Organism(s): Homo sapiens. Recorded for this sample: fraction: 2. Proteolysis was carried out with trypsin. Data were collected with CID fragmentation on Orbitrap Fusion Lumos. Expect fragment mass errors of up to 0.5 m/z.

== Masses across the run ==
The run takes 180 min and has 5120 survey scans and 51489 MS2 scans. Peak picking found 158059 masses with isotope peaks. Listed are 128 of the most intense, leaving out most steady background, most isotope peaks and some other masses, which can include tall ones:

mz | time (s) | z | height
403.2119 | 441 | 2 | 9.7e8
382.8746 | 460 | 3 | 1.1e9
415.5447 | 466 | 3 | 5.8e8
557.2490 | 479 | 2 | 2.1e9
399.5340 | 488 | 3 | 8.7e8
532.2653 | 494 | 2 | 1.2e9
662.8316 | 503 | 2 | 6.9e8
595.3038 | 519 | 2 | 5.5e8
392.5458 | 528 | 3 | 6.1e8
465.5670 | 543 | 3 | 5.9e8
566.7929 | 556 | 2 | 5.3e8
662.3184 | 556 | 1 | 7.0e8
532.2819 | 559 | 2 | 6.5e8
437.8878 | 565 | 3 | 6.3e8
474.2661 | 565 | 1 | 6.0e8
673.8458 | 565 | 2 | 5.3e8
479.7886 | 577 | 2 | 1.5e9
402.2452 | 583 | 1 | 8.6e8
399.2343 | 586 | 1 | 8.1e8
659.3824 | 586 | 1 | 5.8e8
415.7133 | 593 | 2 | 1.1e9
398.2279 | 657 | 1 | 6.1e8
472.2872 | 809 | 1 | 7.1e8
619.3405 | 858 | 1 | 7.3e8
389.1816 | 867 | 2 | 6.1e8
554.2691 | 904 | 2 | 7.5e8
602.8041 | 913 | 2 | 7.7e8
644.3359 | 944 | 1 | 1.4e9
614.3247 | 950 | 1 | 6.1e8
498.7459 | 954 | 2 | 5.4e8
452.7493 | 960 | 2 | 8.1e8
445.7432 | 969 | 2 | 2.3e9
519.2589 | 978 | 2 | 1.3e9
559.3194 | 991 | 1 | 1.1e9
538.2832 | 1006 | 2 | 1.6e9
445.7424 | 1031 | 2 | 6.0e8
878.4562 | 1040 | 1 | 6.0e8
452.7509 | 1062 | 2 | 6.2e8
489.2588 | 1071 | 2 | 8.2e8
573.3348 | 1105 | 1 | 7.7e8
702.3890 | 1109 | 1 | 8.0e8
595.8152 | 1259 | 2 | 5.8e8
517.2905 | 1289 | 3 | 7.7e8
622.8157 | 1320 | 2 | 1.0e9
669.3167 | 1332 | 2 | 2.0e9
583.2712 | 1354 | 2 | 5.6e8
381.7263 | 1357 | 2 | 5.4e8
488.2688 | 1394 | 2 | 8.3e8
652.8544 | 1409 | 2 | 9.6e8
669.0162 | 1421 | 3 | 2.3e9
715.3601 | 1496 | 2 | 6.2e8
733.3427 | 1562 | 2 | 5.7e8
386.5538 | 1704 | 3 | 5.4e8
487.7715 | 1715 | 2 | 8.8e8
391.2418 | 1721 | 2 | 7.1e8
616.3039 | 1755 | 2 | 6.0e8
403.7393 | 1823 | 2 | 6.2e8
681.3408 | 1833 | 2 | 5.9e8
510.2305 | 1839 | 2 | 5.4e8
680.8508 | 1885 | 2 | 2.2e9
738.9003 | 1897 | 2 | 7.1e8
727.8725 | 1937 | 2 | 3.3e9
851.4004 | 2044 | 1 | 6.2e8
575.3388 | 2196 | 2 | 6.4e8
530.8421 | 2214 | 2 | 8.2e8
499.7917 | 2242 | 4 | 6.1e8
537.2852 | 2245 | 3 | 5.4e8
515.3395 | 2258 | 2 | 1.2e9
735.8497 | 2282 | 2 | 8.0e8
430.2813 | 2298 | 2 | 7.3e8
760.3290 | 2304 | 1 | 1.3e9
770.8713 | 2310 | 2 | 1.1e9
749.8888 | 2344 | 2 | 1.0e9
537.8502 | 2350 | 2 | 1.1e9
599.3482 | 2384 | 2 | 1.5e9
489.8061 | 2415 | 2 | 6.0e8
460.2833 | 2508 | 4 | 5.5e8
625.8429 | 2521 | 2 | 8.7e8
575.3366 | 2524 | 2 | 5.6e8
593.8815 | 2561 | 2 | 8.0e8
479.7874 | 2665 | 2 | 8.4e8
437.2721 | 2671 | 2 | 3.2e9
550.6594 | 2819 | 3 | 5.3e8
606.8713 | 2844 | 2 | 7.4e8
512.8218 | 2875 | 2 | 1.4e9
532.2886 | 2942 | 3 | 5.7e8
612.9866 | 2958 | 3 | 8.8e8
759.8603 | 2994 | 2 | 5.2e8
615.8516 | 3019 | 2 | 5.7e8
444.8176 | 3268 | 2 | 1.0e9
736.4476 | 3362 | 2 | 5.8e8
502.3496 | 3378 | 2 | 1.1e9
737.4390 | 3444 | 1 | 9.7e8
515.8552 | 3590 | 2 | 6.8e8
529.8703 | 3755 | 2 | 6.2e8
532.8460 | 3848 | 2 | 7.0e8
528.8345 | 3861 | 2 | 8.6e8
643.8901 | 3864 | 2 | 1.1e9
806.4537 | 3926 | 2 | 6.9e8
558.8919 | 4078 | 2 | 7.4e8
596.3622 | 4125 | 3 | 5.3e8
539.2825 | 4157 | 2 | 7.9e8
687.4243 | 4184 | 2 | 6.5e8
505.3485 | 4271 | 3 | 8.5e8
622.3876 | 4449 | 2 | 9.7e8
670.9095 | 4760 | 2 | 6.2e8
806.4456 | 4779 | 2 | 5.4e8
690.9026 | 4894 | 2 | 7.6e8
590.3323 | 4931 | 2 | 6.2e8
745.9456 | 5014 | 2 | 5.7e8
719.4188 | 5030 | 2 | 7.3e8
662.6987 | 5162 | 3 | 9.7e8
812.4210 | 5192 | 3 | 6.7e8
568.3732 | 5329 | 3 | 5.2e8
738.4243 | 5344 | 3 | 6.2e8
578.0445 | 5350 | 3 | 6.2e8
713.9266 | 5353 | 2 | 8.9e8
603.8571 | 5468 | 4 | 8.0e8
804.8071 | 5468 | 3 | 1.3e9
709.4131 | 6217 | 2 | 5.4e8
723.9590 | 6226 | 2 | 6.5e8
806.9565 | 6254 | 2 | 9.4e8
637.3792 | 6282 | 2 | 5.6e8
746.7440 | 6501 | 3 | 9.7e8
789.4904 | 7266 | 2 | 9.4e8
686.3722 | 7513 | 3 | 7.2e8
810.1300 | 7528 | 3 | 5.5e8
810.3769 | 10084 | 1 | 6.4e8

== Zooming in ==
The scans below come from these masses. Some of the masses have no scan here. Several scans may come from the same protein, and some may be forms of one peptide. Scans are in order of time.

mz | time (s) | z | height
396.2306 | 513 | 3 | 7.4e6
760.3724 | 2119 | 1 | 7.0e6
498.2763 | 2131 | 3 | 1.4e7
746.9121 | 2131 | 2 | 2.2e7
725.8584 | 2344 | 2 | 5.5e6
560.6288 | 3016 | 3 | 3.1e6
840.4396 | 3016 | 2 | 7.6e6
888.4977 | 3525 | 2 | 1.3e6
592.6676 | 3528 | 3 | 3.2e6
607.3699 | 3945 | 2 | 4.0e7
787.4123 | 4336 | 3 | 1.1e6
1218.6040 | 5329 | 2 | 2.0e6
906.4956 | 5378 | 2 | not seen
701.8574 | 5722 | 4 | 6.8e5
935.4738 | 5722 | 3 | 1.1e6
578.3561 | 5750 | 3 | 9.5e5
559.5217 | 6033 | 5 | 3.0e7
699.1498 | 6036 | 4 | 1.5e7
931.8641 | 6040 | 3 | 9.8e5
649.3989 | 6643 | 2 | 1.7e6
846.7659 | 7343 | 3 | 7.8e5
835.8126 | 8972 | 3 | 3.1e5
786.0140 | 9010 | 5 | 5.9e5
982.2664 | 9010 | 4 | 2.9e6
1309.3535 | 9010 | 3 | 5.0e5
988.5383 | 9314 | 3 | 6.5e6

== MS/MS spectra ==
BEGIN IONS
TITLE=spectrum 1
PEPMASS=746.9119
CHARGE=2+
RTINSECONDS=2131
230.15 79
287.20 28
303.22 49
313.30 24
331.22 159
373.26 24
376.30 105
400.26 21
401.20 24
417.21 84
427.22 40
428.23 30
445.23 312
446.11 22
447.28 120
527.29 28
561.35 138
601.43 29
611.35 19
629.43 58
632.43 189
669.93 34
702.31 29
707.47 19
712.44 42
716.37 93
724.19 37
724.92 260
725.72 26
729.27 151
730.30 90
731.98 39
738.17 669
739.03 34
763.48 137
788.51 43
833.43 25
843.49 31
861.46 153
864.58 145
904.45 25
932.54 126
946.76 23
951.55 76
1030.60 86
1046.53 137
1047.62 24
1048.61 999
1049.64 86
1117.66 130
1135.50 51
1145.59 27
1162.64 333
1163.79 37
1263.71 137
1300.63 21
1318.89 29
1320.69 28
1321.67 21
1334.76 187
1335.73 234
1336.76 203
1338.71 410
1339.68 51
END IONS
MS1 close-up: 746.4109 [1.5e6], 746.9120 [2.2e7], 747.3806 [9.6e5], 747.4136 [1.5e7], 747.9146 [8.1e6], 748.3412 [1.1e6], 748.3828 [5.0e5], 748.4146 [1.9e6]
Assigned peaks:
376.30: y1
447.28: y2
561.35: y3
632.43: y4
763.48: y5
864.58: y6
951.55: y7
1048.61: y8
1162.64: y9
331.22: b1
445.23: b2
629.43: b4
861.46: b6
932.54: b7
1046.53: b8
1117.66: b9
1030.60: y8-18
1145.59: y9-17
427.22: b2-18
611.35: b4-18
712.44: b5-18
843.49: b6-18
303.22: a1
417.21: a2
601.43: a4
833.43: a6
904.45: a7
738.17: precursor-18(2+)
446.11: b2 M+1
1047.62: b8 M+1
1049.64: y8 M+1
1163.79: y9 M+1
Proposed sequence: [+229.1629]-TNPSTMANAK[+229.1629]
Estimated confidence: confident
Alternative assignments: nothing close

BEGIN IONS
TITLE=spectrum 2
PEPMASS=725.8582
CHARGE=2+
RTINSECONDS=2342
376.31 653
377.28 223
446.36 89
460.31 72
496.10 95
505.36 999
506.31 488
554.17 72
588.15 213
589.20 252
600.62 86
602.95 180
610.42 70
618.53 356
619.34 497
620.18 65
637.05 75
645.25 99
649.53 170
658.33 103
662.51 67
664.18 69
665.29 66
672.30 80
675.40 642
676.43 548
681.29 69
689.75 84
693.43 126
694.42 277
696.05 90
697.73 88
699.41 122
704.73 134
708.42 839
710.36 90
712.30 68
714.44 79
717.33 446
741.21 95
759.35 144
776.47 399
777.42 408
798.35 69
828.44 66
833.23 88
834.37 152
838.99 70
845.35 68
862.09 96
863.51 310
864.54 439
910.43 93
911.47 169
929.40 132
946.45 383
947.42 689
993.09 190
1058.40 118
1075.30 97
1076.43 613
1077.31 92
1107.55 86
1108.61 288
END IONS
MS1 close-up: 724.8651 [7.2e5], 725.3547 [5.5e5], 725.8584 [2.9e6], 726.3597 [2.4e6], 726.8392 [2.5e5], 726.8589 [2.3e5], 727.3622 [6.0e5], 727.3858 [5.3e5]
Assigned peaks:
376.31: y1
505.36: y2
618.53: y3
675.40: y4
776.47: y5
863.51: y6
1107.55: y8
588.15: b5
833.23: b8
946.45: b9
377.28: y1 M+1
Proposed sequence: DVEDESTGLEK[+229.1629]
Estimated confidence: confident
Alternative assignments: nothing close

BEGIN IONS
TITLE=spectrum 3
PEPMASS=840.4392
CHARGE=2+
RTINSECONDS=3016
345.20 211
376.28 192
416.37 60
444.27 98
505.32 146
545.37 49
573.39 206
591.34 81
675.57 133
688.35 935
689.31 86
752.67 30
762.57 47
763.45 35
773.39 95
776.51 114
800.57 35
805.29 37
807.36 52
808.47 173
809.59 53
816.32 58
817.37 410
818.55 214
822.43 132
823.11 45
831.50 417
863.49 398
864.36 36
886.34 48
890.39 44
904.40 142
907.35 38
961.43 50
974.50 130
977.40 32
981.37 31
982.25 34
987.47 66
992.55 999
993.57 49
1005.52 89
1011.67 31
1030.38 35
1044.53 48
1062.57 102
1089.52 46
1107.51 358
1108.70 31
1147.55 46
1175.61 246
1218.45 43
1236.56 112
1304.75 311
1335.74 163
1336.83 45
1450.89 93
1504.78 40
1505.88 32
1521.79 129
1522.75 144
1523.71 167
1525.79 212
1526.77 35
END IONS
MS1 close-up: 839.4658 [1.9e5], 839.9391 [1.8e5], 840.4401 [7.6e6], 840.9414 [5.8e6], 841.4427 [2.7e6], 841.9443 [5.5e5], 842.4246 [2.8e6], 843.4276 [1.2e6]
Against scan 2, the neutral mass is about 229.16 Da heavier. Recurring here: scan 2's y1, y2, y4, y5, y6 and y8. Moved by the same mass: scan 2's b5 to 817.37, b8 to 1062.57, b9 to 1175.61.
Assigned peaks:
376.28: y1
505.32: y2
675.57: y4
776.51: y5
863.49: y6
992.55: y7
1107.51: y8
1236.56: y9
1335.74: y10
345.20: b1
444.27: b2
573.39: b3
688.35: b4
817.37: b5
904.40: b6
1005.52: b7
1062.57: b8
1175.61: b9
1304.75: b10
974.50: y7-18
1089.52: y8-18
886.34: b6-18
987.47: b7-18
1044.53: b8-18
416.37: a2
977.40: a7
1147.55: a9
831.50: precursor-18(2+)
689.31: b4 M+1
818.55: b5 M+1
864.36: y6 M+1
993.57: y7 M+1
1108.70: y8 M+1
1336.83: y10 M+1
Proposed sequence: [+229.1629]-DVEDESTGLEK[+229.1629]
Estimated confidence: confident
Alternative assignments: nothing close

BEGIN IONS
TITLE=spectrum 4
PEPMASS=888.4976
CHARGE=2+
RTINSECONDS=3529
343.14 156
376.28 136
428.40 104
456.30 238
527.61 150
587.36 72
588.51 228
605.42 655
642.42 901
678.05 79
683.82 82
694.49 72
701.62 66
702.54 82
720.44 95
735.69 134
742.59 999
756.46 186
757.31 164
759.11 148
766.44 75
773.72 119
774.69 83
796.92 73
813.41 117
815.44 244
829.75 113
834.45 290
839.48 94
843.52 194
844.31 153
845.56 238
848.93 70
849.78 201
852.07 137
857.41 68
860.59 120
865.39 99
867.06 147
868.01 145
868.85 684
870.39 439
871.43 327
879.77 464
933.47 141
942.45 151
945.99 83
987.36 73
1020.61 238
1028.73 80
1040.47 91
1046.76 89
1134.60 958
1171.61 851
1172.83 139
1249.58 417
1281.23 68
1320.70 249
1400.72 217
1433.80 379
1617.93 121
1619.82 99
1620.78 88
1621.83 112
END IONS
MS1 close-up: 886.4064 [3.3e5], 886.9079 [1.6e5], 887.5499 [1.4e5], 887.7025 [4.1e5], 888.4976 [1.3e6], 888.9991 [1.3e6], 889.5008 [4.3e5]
Assigned peaks:
376.28: y1
605.42: y3
720.44: y4
834.45: y5
933.47: y6
1020.61: y7
1134.60: y8
1249.58: y9
1320.70: y10
1433.80: y11
343.14: b1
456.30: b2
642.42: b4
756.46: b5
843.52: b6
942.45: b7
1171.61: b9
1400.72: b11
587.36: y3-18
428.40: a2
879.77: precursor-18(2+)
Proposed sequence: [+229.1629]-ILADNSVNDQTK[+229.1629]
Estimated confidence: confident
Alternative assignments: nothing close

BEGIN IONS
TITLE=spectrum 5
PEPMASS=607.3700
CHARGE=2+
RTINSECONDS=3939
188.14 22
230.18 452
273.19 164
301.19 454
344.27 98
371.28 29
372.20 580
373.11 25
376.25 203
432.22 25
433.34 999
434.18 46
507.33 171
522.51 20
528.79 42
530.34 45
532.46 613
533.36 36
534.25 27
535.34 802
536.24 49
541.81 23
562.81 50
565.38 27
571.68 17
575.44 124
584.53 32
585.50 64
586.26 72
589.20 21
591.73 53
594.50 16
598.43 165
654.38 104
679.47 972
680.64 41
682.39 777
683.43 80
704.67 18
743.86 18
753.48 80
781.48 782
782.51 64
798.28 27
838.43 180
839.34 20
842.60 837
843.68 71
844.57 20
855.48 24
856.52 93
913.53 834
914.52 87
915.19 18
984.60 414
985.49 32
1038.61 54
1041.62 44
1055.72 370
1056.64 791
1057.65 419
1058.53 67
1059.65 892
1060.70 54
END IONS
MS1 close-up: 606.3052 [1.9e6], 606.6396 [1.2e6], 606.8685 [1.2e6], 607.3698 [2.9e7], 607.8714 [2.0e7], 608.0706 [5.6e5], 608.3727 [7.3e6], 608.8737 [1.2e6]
Assigned peaks:
376.25: y1
433.34: y2
532.46: y3
679.47: y4
842.60: y5
913.53: y6
301.19: b1
372.20: b2
535.34: b3
682.39: b4
781.48: b5
838.43: b6
273.19: a1
344.27: a2
507.33: a3
654.38: a4
753.48: a5
598.43: precursor-18(2+)
373.11: b2 M+1
434.18: y2 M+1
533.36: y3 M+1
536.24: b3 M+1
680.64: y4 M+1
683.43: b4 M+1
782.51: b5 M+1
839.34: b6 M+1
843.68: y5 M+1
914.52: y6 M+1
Proposed sequence: [+229.1629]-AAYFVGK[+229.1629]
Estimated confidence: confident
Alternative assignments: nothing close

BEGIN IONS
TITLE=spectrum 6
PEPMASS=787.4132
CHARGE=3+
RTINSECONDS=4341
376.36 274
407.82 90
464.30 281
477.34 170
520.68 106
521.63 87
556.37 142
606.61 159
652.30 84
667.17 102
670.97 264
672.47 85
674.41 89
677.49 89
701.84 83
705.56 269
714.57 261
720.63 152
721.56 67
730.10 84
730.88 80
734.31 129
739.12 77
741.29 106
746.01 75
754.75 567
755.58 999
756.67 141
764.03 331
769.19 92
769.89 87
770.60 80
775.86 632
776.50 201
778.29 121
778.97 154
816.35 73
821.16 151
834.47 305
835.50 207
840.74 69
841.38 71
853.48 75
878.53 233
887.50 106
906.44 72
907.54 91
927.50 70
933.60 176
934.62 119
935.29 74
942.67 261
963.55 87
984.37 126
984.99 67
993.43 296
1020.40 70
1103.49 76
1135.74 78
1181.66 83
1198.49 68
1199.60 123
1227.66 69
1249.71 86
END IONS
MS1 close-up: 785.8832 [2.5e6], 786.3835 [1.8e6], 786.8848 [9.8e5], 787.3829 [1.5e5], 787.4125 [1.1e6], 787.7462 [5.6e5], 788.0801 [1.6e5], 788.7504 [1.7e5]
Compared with scan 4, the neutral mass is about 584.24 Da heavier. The peaks in common include scan 4's y1, y5, y6 and y9. Moved by the same mass: scan 4's b1 to 927.50 (b6 here).
Assigned peaks:
376.36: y1
477.34: y2
834.47: y5
933.60: y6
1249.71: y9
407.82: b5(2+)
927.50: b6
464.30: b6(2+)
556.37: b8(2+)
670.97: b10(2+)
714.57: b11(2+)
764.03: b12(2+)
821.16: b13(2+)
878.53: b14(2+)
942.67: b15(2+)
705.56: b11-18(2+)
672.47: a4
835.50: y5 M+1
934.62: y6 M+1
Proposed sequence: [+229.1629]-GHFENILADNSVNDQTK[+229.1629]
Estimated confidence: confident
Alternative assignments: nothing close

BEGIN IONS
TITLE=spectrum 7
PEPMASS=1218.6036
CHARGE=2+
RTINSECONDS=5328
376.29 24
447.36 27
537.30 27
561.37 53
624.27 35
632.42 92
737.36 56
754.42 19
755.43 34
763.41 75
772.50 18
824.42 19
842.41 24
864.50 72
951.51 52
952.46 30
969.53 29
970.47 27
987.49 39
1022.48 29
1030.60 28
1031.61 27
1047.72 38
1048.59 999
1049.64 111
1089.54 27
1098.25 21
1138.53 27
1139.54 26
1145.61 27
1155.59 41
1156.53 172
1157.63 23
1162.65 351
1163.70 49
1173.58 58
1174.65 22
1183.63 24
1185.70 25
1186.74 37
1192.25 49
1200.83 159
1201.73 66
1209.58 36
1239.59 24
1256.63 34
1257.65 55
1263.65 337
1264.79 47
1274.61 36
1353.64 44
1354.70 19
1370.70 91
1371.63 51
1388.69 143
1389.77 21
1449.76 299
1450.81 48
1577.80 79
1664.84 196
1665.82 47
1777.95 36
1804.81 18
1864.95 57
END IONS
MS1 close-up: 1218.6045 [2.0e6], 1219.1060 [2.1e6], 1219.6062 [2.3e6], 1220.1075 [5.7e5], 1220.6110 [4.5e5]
Against scan 1, this peptide measures about 943.38 Da heavier. The peaks in common include that scan's y2, y3, y4, y5, y6, y7, y8 and y9. Moved by the same mass: that scan's b1 to 1274.61 (b11 here), b2 to 1388.69 (b12 here), b6 to 1804.81 (b16 here).
Assigned peaks:
376.29: y1
447.36: y2
561.37: y3
632.42: y4
763.41: y5
864.50: y6
951.51: y7
1048.59: y8
1162.65: y9
1263.65: y10
1449.76: y11
1577.80: y12
1664.84: y13
1777.95: y14
1864.95: y15
1098.25: y18(2+)
772.50: b7
987.49: b9
1173.58: b10
1274.61: b11
1388.69: b12
1804.81: b16
1030.60: y8-18
754.42: b7-18
755.43: b7-17
842.41: b8-17
969.53: b9-18
1155.59: b10-18
1156.53: b10-17
1256.63: b11-18
1257.65: b11-17
1370.70: b12-18
1209.58: precursor-18(2+)
952.46: y7 M+1
1049.64: y8 M+1
1157.63: b10-17 M+1
1163.70: y9 M+1
1174.65: b10 M+1
1264.79: y10 M+1
1389.77: b12 M+1
1450.81: y11 M+1
1665.82: y13 M+1
Proposed sequence: QLNSESLSQWTNPSTMANAK[+229.1629]
Estimated confidence: confident
Alternative assignments: nothing close

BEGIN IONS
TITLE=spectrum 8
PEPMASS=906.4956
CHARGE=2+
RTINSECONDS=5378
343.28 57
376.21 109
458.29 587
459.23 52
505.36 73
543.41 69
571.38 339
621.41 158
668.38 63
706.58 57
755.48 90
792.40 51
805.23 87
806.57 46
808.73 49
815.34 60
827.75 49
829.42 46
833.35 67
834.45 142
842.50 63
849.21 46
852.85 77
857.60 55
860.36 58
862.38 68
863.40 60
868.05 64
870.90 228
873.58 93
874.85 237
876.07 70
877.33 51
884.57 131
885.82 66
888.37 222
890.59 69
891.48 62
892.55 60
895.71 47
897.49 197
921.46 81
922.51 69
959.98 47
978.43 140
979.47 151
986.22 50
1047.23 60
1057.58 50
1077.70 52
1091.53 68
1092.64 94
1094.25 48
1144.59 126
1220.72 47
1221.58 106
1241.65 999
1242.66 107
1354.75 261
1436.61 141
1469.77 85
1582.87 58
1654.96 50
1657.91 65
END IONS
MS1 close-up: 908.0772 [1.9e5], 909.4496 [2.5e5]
Assigned peaks:
376.21: y1
505.36: y2
755.48: y4
884.57: y5
1241.65: y8
621.41: y8(2+)
1354.75: y9
1469.77: y10
343.28: b1
458.29: b2
571.38: b3
1057.58: b7
1436.61: b10
543.41: a3
1144.59: y7 or b8
897.49: precursor-18(2+)
459.23: b2 M+1
1242.66: y8 M+1
Proposed sequence: [+229.1629]-IDIPPYESYEK[+229.1629]
Estimated confidence: confident
Alternative assignments: nothing close

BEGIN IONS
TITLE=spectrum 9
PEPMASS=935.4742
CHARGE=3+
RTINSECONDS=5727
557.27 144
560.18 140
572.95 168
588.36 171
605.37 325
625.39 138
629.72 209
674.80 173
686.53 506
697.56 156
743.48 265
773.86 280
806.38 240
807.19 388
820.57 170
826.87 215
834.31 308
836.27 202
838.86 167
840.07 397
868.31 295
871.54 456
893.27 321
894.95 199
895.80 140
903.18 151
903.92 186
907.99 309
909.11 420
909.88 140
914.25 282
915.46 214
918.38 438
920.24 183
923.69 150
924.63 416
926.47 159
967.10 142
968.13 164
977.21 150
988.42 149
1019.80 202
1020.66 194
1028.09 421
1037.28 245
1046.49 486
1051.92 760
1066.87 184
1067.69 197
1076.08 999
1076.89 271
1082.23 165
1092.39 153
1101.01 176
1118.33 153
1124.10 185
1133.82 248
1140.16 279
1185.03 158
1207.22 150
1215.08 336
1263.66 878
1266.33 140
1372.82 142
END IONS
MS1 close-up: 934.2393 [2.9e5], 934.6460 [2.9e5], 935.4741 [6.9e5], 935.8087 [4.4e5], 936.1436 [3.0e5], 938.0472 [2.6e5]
Compared with scan 6, the neutral mass is about 444.18 Da heavier. Shared peaks include scan 6's y5. Shifted by that mass, divided by the ion's charge: scan 6's b5(2+) to 629.72 (b9(2+) here), b6(2+) to 686.53 (b10(2+) here), b10(2+) to 893.27 (b14(2+) here).
Assigned peaks:
605.37: y3
834.31: y5
625.39: y9(2+)
773.86: y12(2+)
868.31: b6
572.95: b8(2+)
629.72: b9(2+)
686.53: b10(2+)
893.27: b14(2+)
1215.08: b20(2+)
Proposed sequence: [+229.1629]-DLTDGHFENILADNSVNDQTK[+229.1629]
Estimated confidence: confident
Alternative assignments: nothing close

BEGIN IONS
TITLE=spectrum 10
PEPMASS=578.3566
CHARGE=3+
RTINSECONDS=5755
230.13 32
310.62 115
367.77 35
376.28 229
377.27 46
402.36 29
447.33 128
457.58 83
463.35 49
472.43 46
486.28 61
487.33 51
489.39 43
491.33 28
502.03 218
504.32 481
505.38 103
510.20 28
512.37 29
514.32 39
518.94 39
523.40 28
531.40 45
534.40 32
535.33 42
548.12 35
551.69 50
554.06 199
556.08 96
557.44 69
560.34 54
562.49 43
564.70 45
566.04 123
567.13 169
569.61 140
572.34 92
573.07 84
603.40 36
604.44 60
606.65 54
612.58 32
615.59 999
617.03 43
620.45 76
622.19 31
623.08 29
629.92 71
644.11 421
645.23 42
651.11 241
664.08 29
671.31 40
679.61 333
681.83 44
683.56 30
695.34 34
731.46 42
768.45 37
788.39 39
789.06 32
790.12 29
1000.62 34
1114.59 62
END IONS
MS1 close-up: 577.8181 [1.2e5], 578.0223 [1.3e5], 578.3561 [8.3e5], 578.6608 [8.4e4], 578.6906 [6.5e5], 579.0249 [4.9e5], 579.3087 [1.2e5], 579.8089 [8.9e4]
Assigned peaks:
376.28: y1
447.33: y2
504.32: y3
603.40: y4
531.40: b3
566.04: b9(2+)
615.59: b10(2+)
644.11: b11(2+)
679.61: b12(2+)
486.28: y3-18
457.58: b7-18(2+)
502.03: y8(2+) or b8(2+)
572.34: precursor-18(3+)
377.27: y1 M+1
505.38: y3 M+1
Proposed sequence: [+229.1629]-LSTSLSLAQVGAK[+229.1629]
Estimated confidence: confident
Alternative assignments: nothing close

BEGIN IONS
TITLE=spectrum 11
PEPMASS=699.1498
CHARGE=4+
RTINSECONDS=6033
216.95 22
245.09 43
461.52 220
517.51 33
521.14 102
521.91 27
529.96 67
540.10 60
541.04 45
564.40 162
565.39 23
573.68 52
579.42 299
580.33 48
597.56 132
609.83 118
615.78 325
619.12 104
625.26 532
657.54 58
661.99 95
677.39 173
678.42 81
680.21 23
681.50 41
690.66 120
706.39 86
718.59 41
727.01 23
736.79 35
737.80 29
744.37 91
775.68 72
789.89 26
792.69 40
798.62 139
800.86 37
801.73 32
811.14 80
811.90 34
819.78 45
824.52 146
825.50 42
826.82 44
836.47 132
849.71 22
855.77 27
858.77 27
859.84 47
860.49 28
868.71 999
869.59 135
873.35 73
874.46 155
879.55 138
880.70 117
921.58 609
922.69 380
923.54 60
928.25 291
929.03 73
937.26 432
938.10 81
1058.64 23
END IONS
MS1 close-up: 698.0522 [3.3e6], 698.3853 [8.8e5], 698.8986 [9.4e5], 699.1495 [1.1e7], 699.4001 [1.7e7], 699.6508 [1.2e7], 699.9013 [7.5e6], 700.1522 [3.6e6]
Assigned peaks:
564.40: y4
677.39: y5
824.52: y6
921.58: y7
461.52: y7(2+)
1058.64: y8
529.96: y8(2+)
800.86: y13(2+)
597.56: b6(2+)
661.99: b7(2+)
718.59: b8(2+)
775.68: b9(2+)
811.14: b10(2+)
868.71: b11(2+)
937.26: b12(2+)
625.26: b12(3+)
744.37: b15(3+)
798.62: b16(3+)
836.47: b17(3+)
928.25: b12-18(2+)
565.39: y4 M+1
678.42: y5 M+1
825.50: y6 M+1
922.69: y7 M+1
Proposed sequence: [+229.1629]-ILQHK[+229.1629]DELNADHPFIYIIR
Estimated confidence: confident
Alternative assignments: nothing close

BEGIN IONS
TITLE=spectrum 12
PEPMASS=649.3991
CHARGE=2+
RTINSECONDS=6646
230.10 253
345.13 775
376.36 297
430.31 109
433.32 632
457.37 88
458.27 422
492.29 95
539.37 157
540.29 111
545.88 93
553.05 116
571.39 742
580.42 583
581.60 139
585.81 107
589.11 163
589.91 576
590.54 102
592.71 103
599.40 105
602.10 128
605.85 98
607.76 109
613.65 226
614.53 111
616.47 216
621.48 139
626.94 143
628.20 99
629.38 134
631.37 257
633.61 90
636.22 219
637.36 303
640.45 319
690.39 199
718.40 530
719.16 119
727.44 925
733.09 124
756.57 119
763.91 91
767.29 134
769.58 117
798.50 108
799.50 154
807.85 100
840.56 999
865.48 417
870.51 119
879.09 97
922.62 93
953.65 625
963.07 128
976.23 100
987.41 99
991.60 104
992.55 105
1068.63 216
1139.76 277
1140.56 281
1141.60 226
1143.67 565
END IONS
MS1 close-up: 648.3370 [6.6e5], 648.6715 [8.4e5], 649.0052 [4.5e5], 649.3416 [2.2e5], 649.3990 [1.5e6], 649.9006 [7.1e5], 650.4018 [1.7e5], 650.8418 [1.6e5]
Assigned peaks:
376.36: y1
433.32: y2
580.42: y3
727.44: y4
840.56: y5
953.65: y6
345.13: b1
458.27: b2
571.39: b3
718.40: b4
865.48: b5
922.62: b6
430.31: a2
640.45: precursor-18(2+)
581.60: y3 M+1
Proposed sequence: [+229.1629]-N[+0.9840]IIFFGK[+229.1629]
Estimated confidence: confident
Alternative assignments: nothing close

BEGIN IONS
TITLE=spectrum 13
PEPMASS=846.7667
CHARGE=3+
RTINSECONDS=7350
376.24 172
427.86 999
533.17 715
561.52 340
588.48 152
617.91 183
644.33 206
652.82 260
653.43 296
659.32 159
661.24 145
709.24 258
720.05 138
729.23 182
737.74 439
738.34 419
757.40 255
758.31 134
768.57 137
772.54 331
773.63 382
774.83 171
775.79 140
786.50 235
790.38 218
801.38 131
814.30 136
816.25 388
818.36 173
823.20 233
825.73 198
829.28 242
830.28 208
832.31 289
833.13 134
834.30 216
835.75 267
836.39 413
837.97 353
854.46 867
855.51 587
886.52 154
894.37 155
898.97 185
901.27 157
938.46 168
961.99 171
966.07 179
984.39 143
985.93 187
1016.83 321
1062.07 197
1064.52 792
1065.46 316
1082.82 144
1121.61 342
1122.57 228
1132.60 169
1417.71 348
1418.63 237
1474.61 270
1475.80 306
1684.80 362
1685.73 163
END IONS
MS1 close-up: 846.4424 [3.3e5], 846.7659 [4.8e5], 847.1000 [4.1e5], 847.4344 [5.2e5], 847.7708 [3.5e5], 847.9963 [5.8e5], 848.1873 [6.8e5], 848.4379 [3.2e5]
Assigned peaks:
757.40: y6
854.46: y7
427.86: y7(2+)
1064.52: y9
1121.61: y10
561.52: y10(2+)
617.91: y11(2+)
659.32: b4
772.54: b5
886.52: b6
588.48: b8(2+)
652.82: b9(2+)
1417.71: b10
709.24: b10(2+)
1474.61: b11
737.74: b11(2+)
786.50: b12(2+)
1684.80: b13
758.31: y6 M+1
855.51: y7 M+1
1065.46: y9 M+1
1122.57: y10 M+1
1418.63: b10 M+1
1685.73: b13 M+1
Proposed sequence: [+229.1629]-DLSNINC[+57.0215]EELGPLPPGWEIR
Estimated confidence: probable
Alternative assignments: nothing close

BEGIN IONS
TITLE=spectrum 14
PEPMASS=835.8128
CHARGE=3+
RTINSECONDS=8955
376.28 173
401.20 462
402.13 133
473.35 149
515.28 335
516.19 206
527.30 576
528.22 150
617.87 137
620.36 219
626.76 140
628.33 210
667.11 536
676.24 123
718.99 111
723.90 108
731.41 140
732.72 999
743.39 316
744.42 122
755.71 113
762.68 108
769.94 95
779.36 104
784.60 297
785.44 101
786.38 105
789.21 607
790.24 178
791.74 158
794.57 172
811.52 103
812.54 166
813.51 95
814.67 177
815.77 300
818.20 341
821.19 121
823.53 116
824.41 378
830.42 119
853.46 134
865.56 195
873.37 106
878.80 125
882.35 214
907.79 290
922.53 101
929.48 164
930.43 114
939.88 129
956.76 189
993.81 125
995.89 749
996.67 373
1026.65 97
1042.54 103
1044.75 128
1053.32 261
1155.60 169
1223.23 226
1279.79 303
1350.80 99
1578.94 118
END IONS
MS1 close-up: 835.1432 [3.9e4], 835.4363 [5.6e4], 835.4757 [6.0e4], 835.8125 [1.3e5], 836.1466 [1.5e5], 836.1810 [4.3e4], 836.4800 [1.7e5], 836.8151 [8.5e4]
Assigned peaks:
401.20: y3
515.28: y4
628.33: y5
743.39: y6
830.42: y7
929.48: y8
1042.54: y9
1155.60: y10
821.19: y16(2+)
527.30: b3
794.57: b6
865.56: b7
922.53: b8
1350.80: b13
676.24: b13(2+)
732.72: b14(2+)
789.21: b15(2+)
882.35: b17(2+)
939.88: b18(2+)
995.89: b19(2+)
1053.32: b20(2+)
667.11: b13-18(2+)
402.13: y3 M+1
528.22: b3 M+1
744.42: y6 M+1
930.43: y8 M+1
Proposed sequence: [+229.1629]-IAIPGLAGAGNSVLLVSN[+0.9840]LNPER
Estimated confidence: probable
Alternative assignments: [+229.1629]-IAIPGLAGAGNSVLLVSNLN[+0.9840]PER (unlikely)

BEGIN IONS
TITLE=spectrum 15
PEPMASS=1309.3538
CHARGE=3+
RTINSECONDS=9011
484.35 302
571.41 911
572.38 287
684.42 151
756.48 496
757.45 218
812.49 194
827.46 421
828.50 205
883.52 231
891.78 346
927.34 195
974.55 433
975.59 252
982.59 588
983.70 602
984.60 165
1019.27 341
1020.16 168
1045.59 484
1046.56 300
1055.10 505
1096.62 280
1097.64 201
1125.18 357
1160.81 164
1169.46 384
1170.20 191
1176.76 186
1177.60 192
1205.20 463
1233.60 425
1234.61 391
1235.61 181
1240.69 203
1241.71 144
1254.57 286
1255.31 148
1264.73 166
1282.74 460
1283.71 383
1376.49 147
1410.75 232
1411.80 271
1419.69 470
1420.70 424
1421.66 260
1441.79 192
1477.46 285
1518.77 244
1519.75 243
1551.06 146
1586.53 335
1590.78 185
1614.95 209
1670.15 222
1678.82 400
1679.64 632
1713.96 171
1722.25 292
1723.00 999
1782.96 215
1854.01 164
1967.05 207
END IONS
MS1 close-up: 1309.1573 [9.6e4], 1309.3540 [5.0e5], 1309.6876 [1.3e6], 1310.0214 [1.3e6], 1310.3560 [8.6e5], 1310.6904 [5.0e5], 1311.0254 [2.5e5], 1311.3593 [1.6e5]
Assigned peaks:
484.35: y4
571.41: y5
756.48: y7
827.46: y8
974.55: y9
1045.59: y10
1176.76: y11
1233.60: y12
1419.69: y14
1518.77: y15
684.42: b5
812.49: b6
883.52: b7
982.59: b8
1096.62: b9
1282.74: b11
1410.75: b12
983.70: b18(2+)
1019.27: b19(2+)
1169.46: b23(2+)
1254.57: b25(2+)
1722.25: b35(2+)
1177.60: y25-18(2+)
1264.73: b11-18
1678.82: y35(2+) or b34(2+)
1713.96: y36(2+) or y18-18
572.38: y5 M+1
757.45: y7 M+1
828.50: y8 M+1
975.59: y9 M+1
1046.56: y10 M+1
1097.64: b9 M+1
1234.61: y12 M+1
1283.71: b11 M+1
1420.70: y14 M+1
1519.75: y15 M+1
Proposed sequence: [+229.1629]-AQAALQAVNSVQSGNLALAASAAAVDAGMAM[+15.9949]AGQSPVLR
Estimated confidence: probable
Alternative assignments: nothing close

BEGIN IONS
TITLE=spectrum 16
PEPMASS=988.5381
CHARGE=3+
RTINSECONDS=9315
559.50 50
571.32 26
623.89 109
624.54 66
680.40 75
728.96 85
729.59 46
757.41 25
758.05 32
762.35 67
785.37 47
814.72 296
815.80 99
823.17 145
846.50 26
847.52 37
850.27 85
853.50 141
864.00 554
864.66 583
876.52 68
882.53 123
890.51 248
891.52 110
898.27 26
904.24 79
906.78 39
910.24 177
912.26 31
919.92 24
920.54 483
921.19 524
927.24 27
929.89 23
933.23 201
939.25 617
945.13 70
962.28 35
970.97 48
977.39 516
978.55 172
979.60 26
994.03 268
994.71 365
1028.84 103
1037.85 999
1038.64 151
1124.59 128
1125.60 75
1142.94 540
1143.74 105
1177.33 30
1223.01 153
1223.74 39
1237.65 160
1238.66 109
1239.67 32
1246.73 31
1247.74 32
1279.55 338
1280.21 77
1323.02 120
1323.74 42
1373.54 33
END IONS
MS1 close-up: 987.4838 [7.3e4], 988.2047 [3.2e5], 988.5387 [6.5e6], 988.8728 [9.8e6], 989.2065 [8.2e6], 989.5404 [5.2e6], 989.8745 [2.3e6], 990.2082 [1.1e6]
Assigned peaks:
680.40: y6
890.51: y8
977.39: y9
1124.59: y10
1237.65: y11
559.50: b5(2+)
1246.73: b6
623.89: b6(2+)
728.96: b8(2+)
757.41: b9(2+)
814.72: b10(2+)
864.00: b11(2+)
920.54: b12(2+)
994.03: b13(2+)
1037.85: b14(2+)
1142.94: b16(2+)
1223.01: b17(2+)
1279.55: b18(2+)
1323.02: b19(2+)
1373.54: b20(2+)
1028.84: b14-18(2+)
891.52: y8 M+1
978.55: y9 M+1
1125.60: y10 M+1
1238.66: y11 M+1
Proposed sequence: [+229.1629]-QLC[+57.0215]EK[+229.1629]EPLGNVLFSPIC[+57.0215]LSTSL
Estimated confidence: confident
Alternative assignments: nothing close

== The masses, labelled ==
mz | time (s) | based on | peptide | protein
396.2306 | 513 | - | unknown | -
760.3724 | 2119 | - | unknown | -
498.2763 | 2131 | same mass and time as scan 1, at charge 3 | [+229.1629]-TNPSTMANAK[+229.1629] | SERPINB5
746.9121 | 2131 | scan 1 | [+229.1629]-TNPSTMANAK[+229.1629] | SERPINB5
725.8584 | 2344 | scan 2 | DVEDESTGLEK[+229.1629] | SERPINB5
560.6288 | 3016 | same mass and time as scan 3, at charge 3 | [+229.1629]-DVEDESTGLEK[+229.1629] | SERPINB5
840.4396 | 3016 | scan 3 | [+229.1629]-DVEDESTGLEK[+229.1629] | SERPINB5
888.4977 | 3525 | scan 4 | [+229.1629]-ILADNSVNDQTK[+229.1629] | SERPINB5
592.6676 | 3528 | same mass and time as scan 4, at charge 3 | [+229.1629]-ILADNSVNDQTK[+229.1629] | SERPINB5
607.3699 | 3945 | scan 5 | [+229.1629]-AAYFVGK[+229.1629] | SERPINB5
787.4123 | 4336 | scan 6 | [+229.1629]-GHFENILADNSVNDQTK[+229.1629] | SERPINB5
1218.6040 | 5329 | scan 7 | QLNSESLSQWTNPSTMANAK[+229.1629] | SERPINB5
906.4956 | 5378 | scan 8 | [+229.1629]-IDIPPYESYEK[+229.1629] | SMURF2 (or a close relative)
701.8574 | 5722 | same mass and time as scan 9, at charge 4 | [+229.1629]-DLTDGHFENILADNSVNDQTK[+229.1629] | SERPINB5
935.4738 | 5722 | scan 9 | [+229.1629]-DLTDGHFENILADNSVNDQTK[+229.1629] | SERPINB5
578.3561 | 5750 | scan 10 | [+229.1629]-LSTSLSLAQVGAK[+229.1629] | SERPINB5
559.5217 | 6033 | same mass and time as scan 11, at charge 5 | [+229.1629]-ILQHK[+229.1629]DELNADHPFIYIIR | SERPINB5
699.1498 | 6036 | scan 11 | [+229.1629]-ILQHK[+229.1629]DELNADHPFIYIIR | SERPINB5
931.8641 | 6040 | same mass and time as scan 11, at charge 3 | [+229.1629]-ILQHK[+229.1629]DELNADHPFIYIIR | SERPINB5
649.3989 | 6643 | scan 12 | [+229.1629]-N[+0.9840]IIFFGK[+229.1629] | SERPINB5
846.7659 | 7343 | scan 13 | [+229.1629]-DLSNINC[+57.0215]EELGPLPPGWEIR | SMURF2
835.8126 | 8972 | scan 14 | [+229.1629]-IAIPGLAGAGNSVLLVSN[+0.9840]LNPER (site uncertain) | PTBP1
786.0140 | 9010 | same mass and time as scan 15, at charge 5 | [+229.1629]-AQAALQAVNSVQSGNLALAASAAAVDAGMAM[+15.9949]AGQSPVLR | PTBP1
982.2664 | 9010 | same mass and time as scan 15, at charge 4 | [+229.1629]-AQAALQAVNSVQSGNLALAASAAAVDAGMAM[+15.9949]AGQSPVLR | PTBP1
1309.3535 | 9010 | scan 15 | [+229.1629]-AQAALQAVNSVQSGNLALAASAAAVDAGMAM[+15.9949]AGQSPVLR | PTBP1
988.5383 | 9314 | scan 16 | [+229.1629]-QLC[+57.0215]EK[+229.1629]EPLGNVLFSPIC[+57.0215]LSTSL | SERPINB5

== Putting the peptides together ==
- Scans 1, 2, 3, 4, 5, 6, 7, 9, 10, 11, 12 and 16: 11 peptides of Serpin B5 (SERPINB5, P36952). These scans cover residues 18-47, 138-158, 164-170, 235-245, 249-268, 341-359 and 365-371 of its 375 residues.
- Scans 8 and 13: 2 peptides of E3 ubiquitin-protein ligase SMURF2 (SMURF2, Q9HAU4). These scans cover residues 287-306 and 720-730 of its 748 residues. 1 of the peptides could also come from a close relative.
- Scans 14 and 15: 2 peptides of Polypyrimidine tract-binding protein 1 (PTBP1, P26599). These scans cover residues 147-185 and 352-374 of its 557 residues.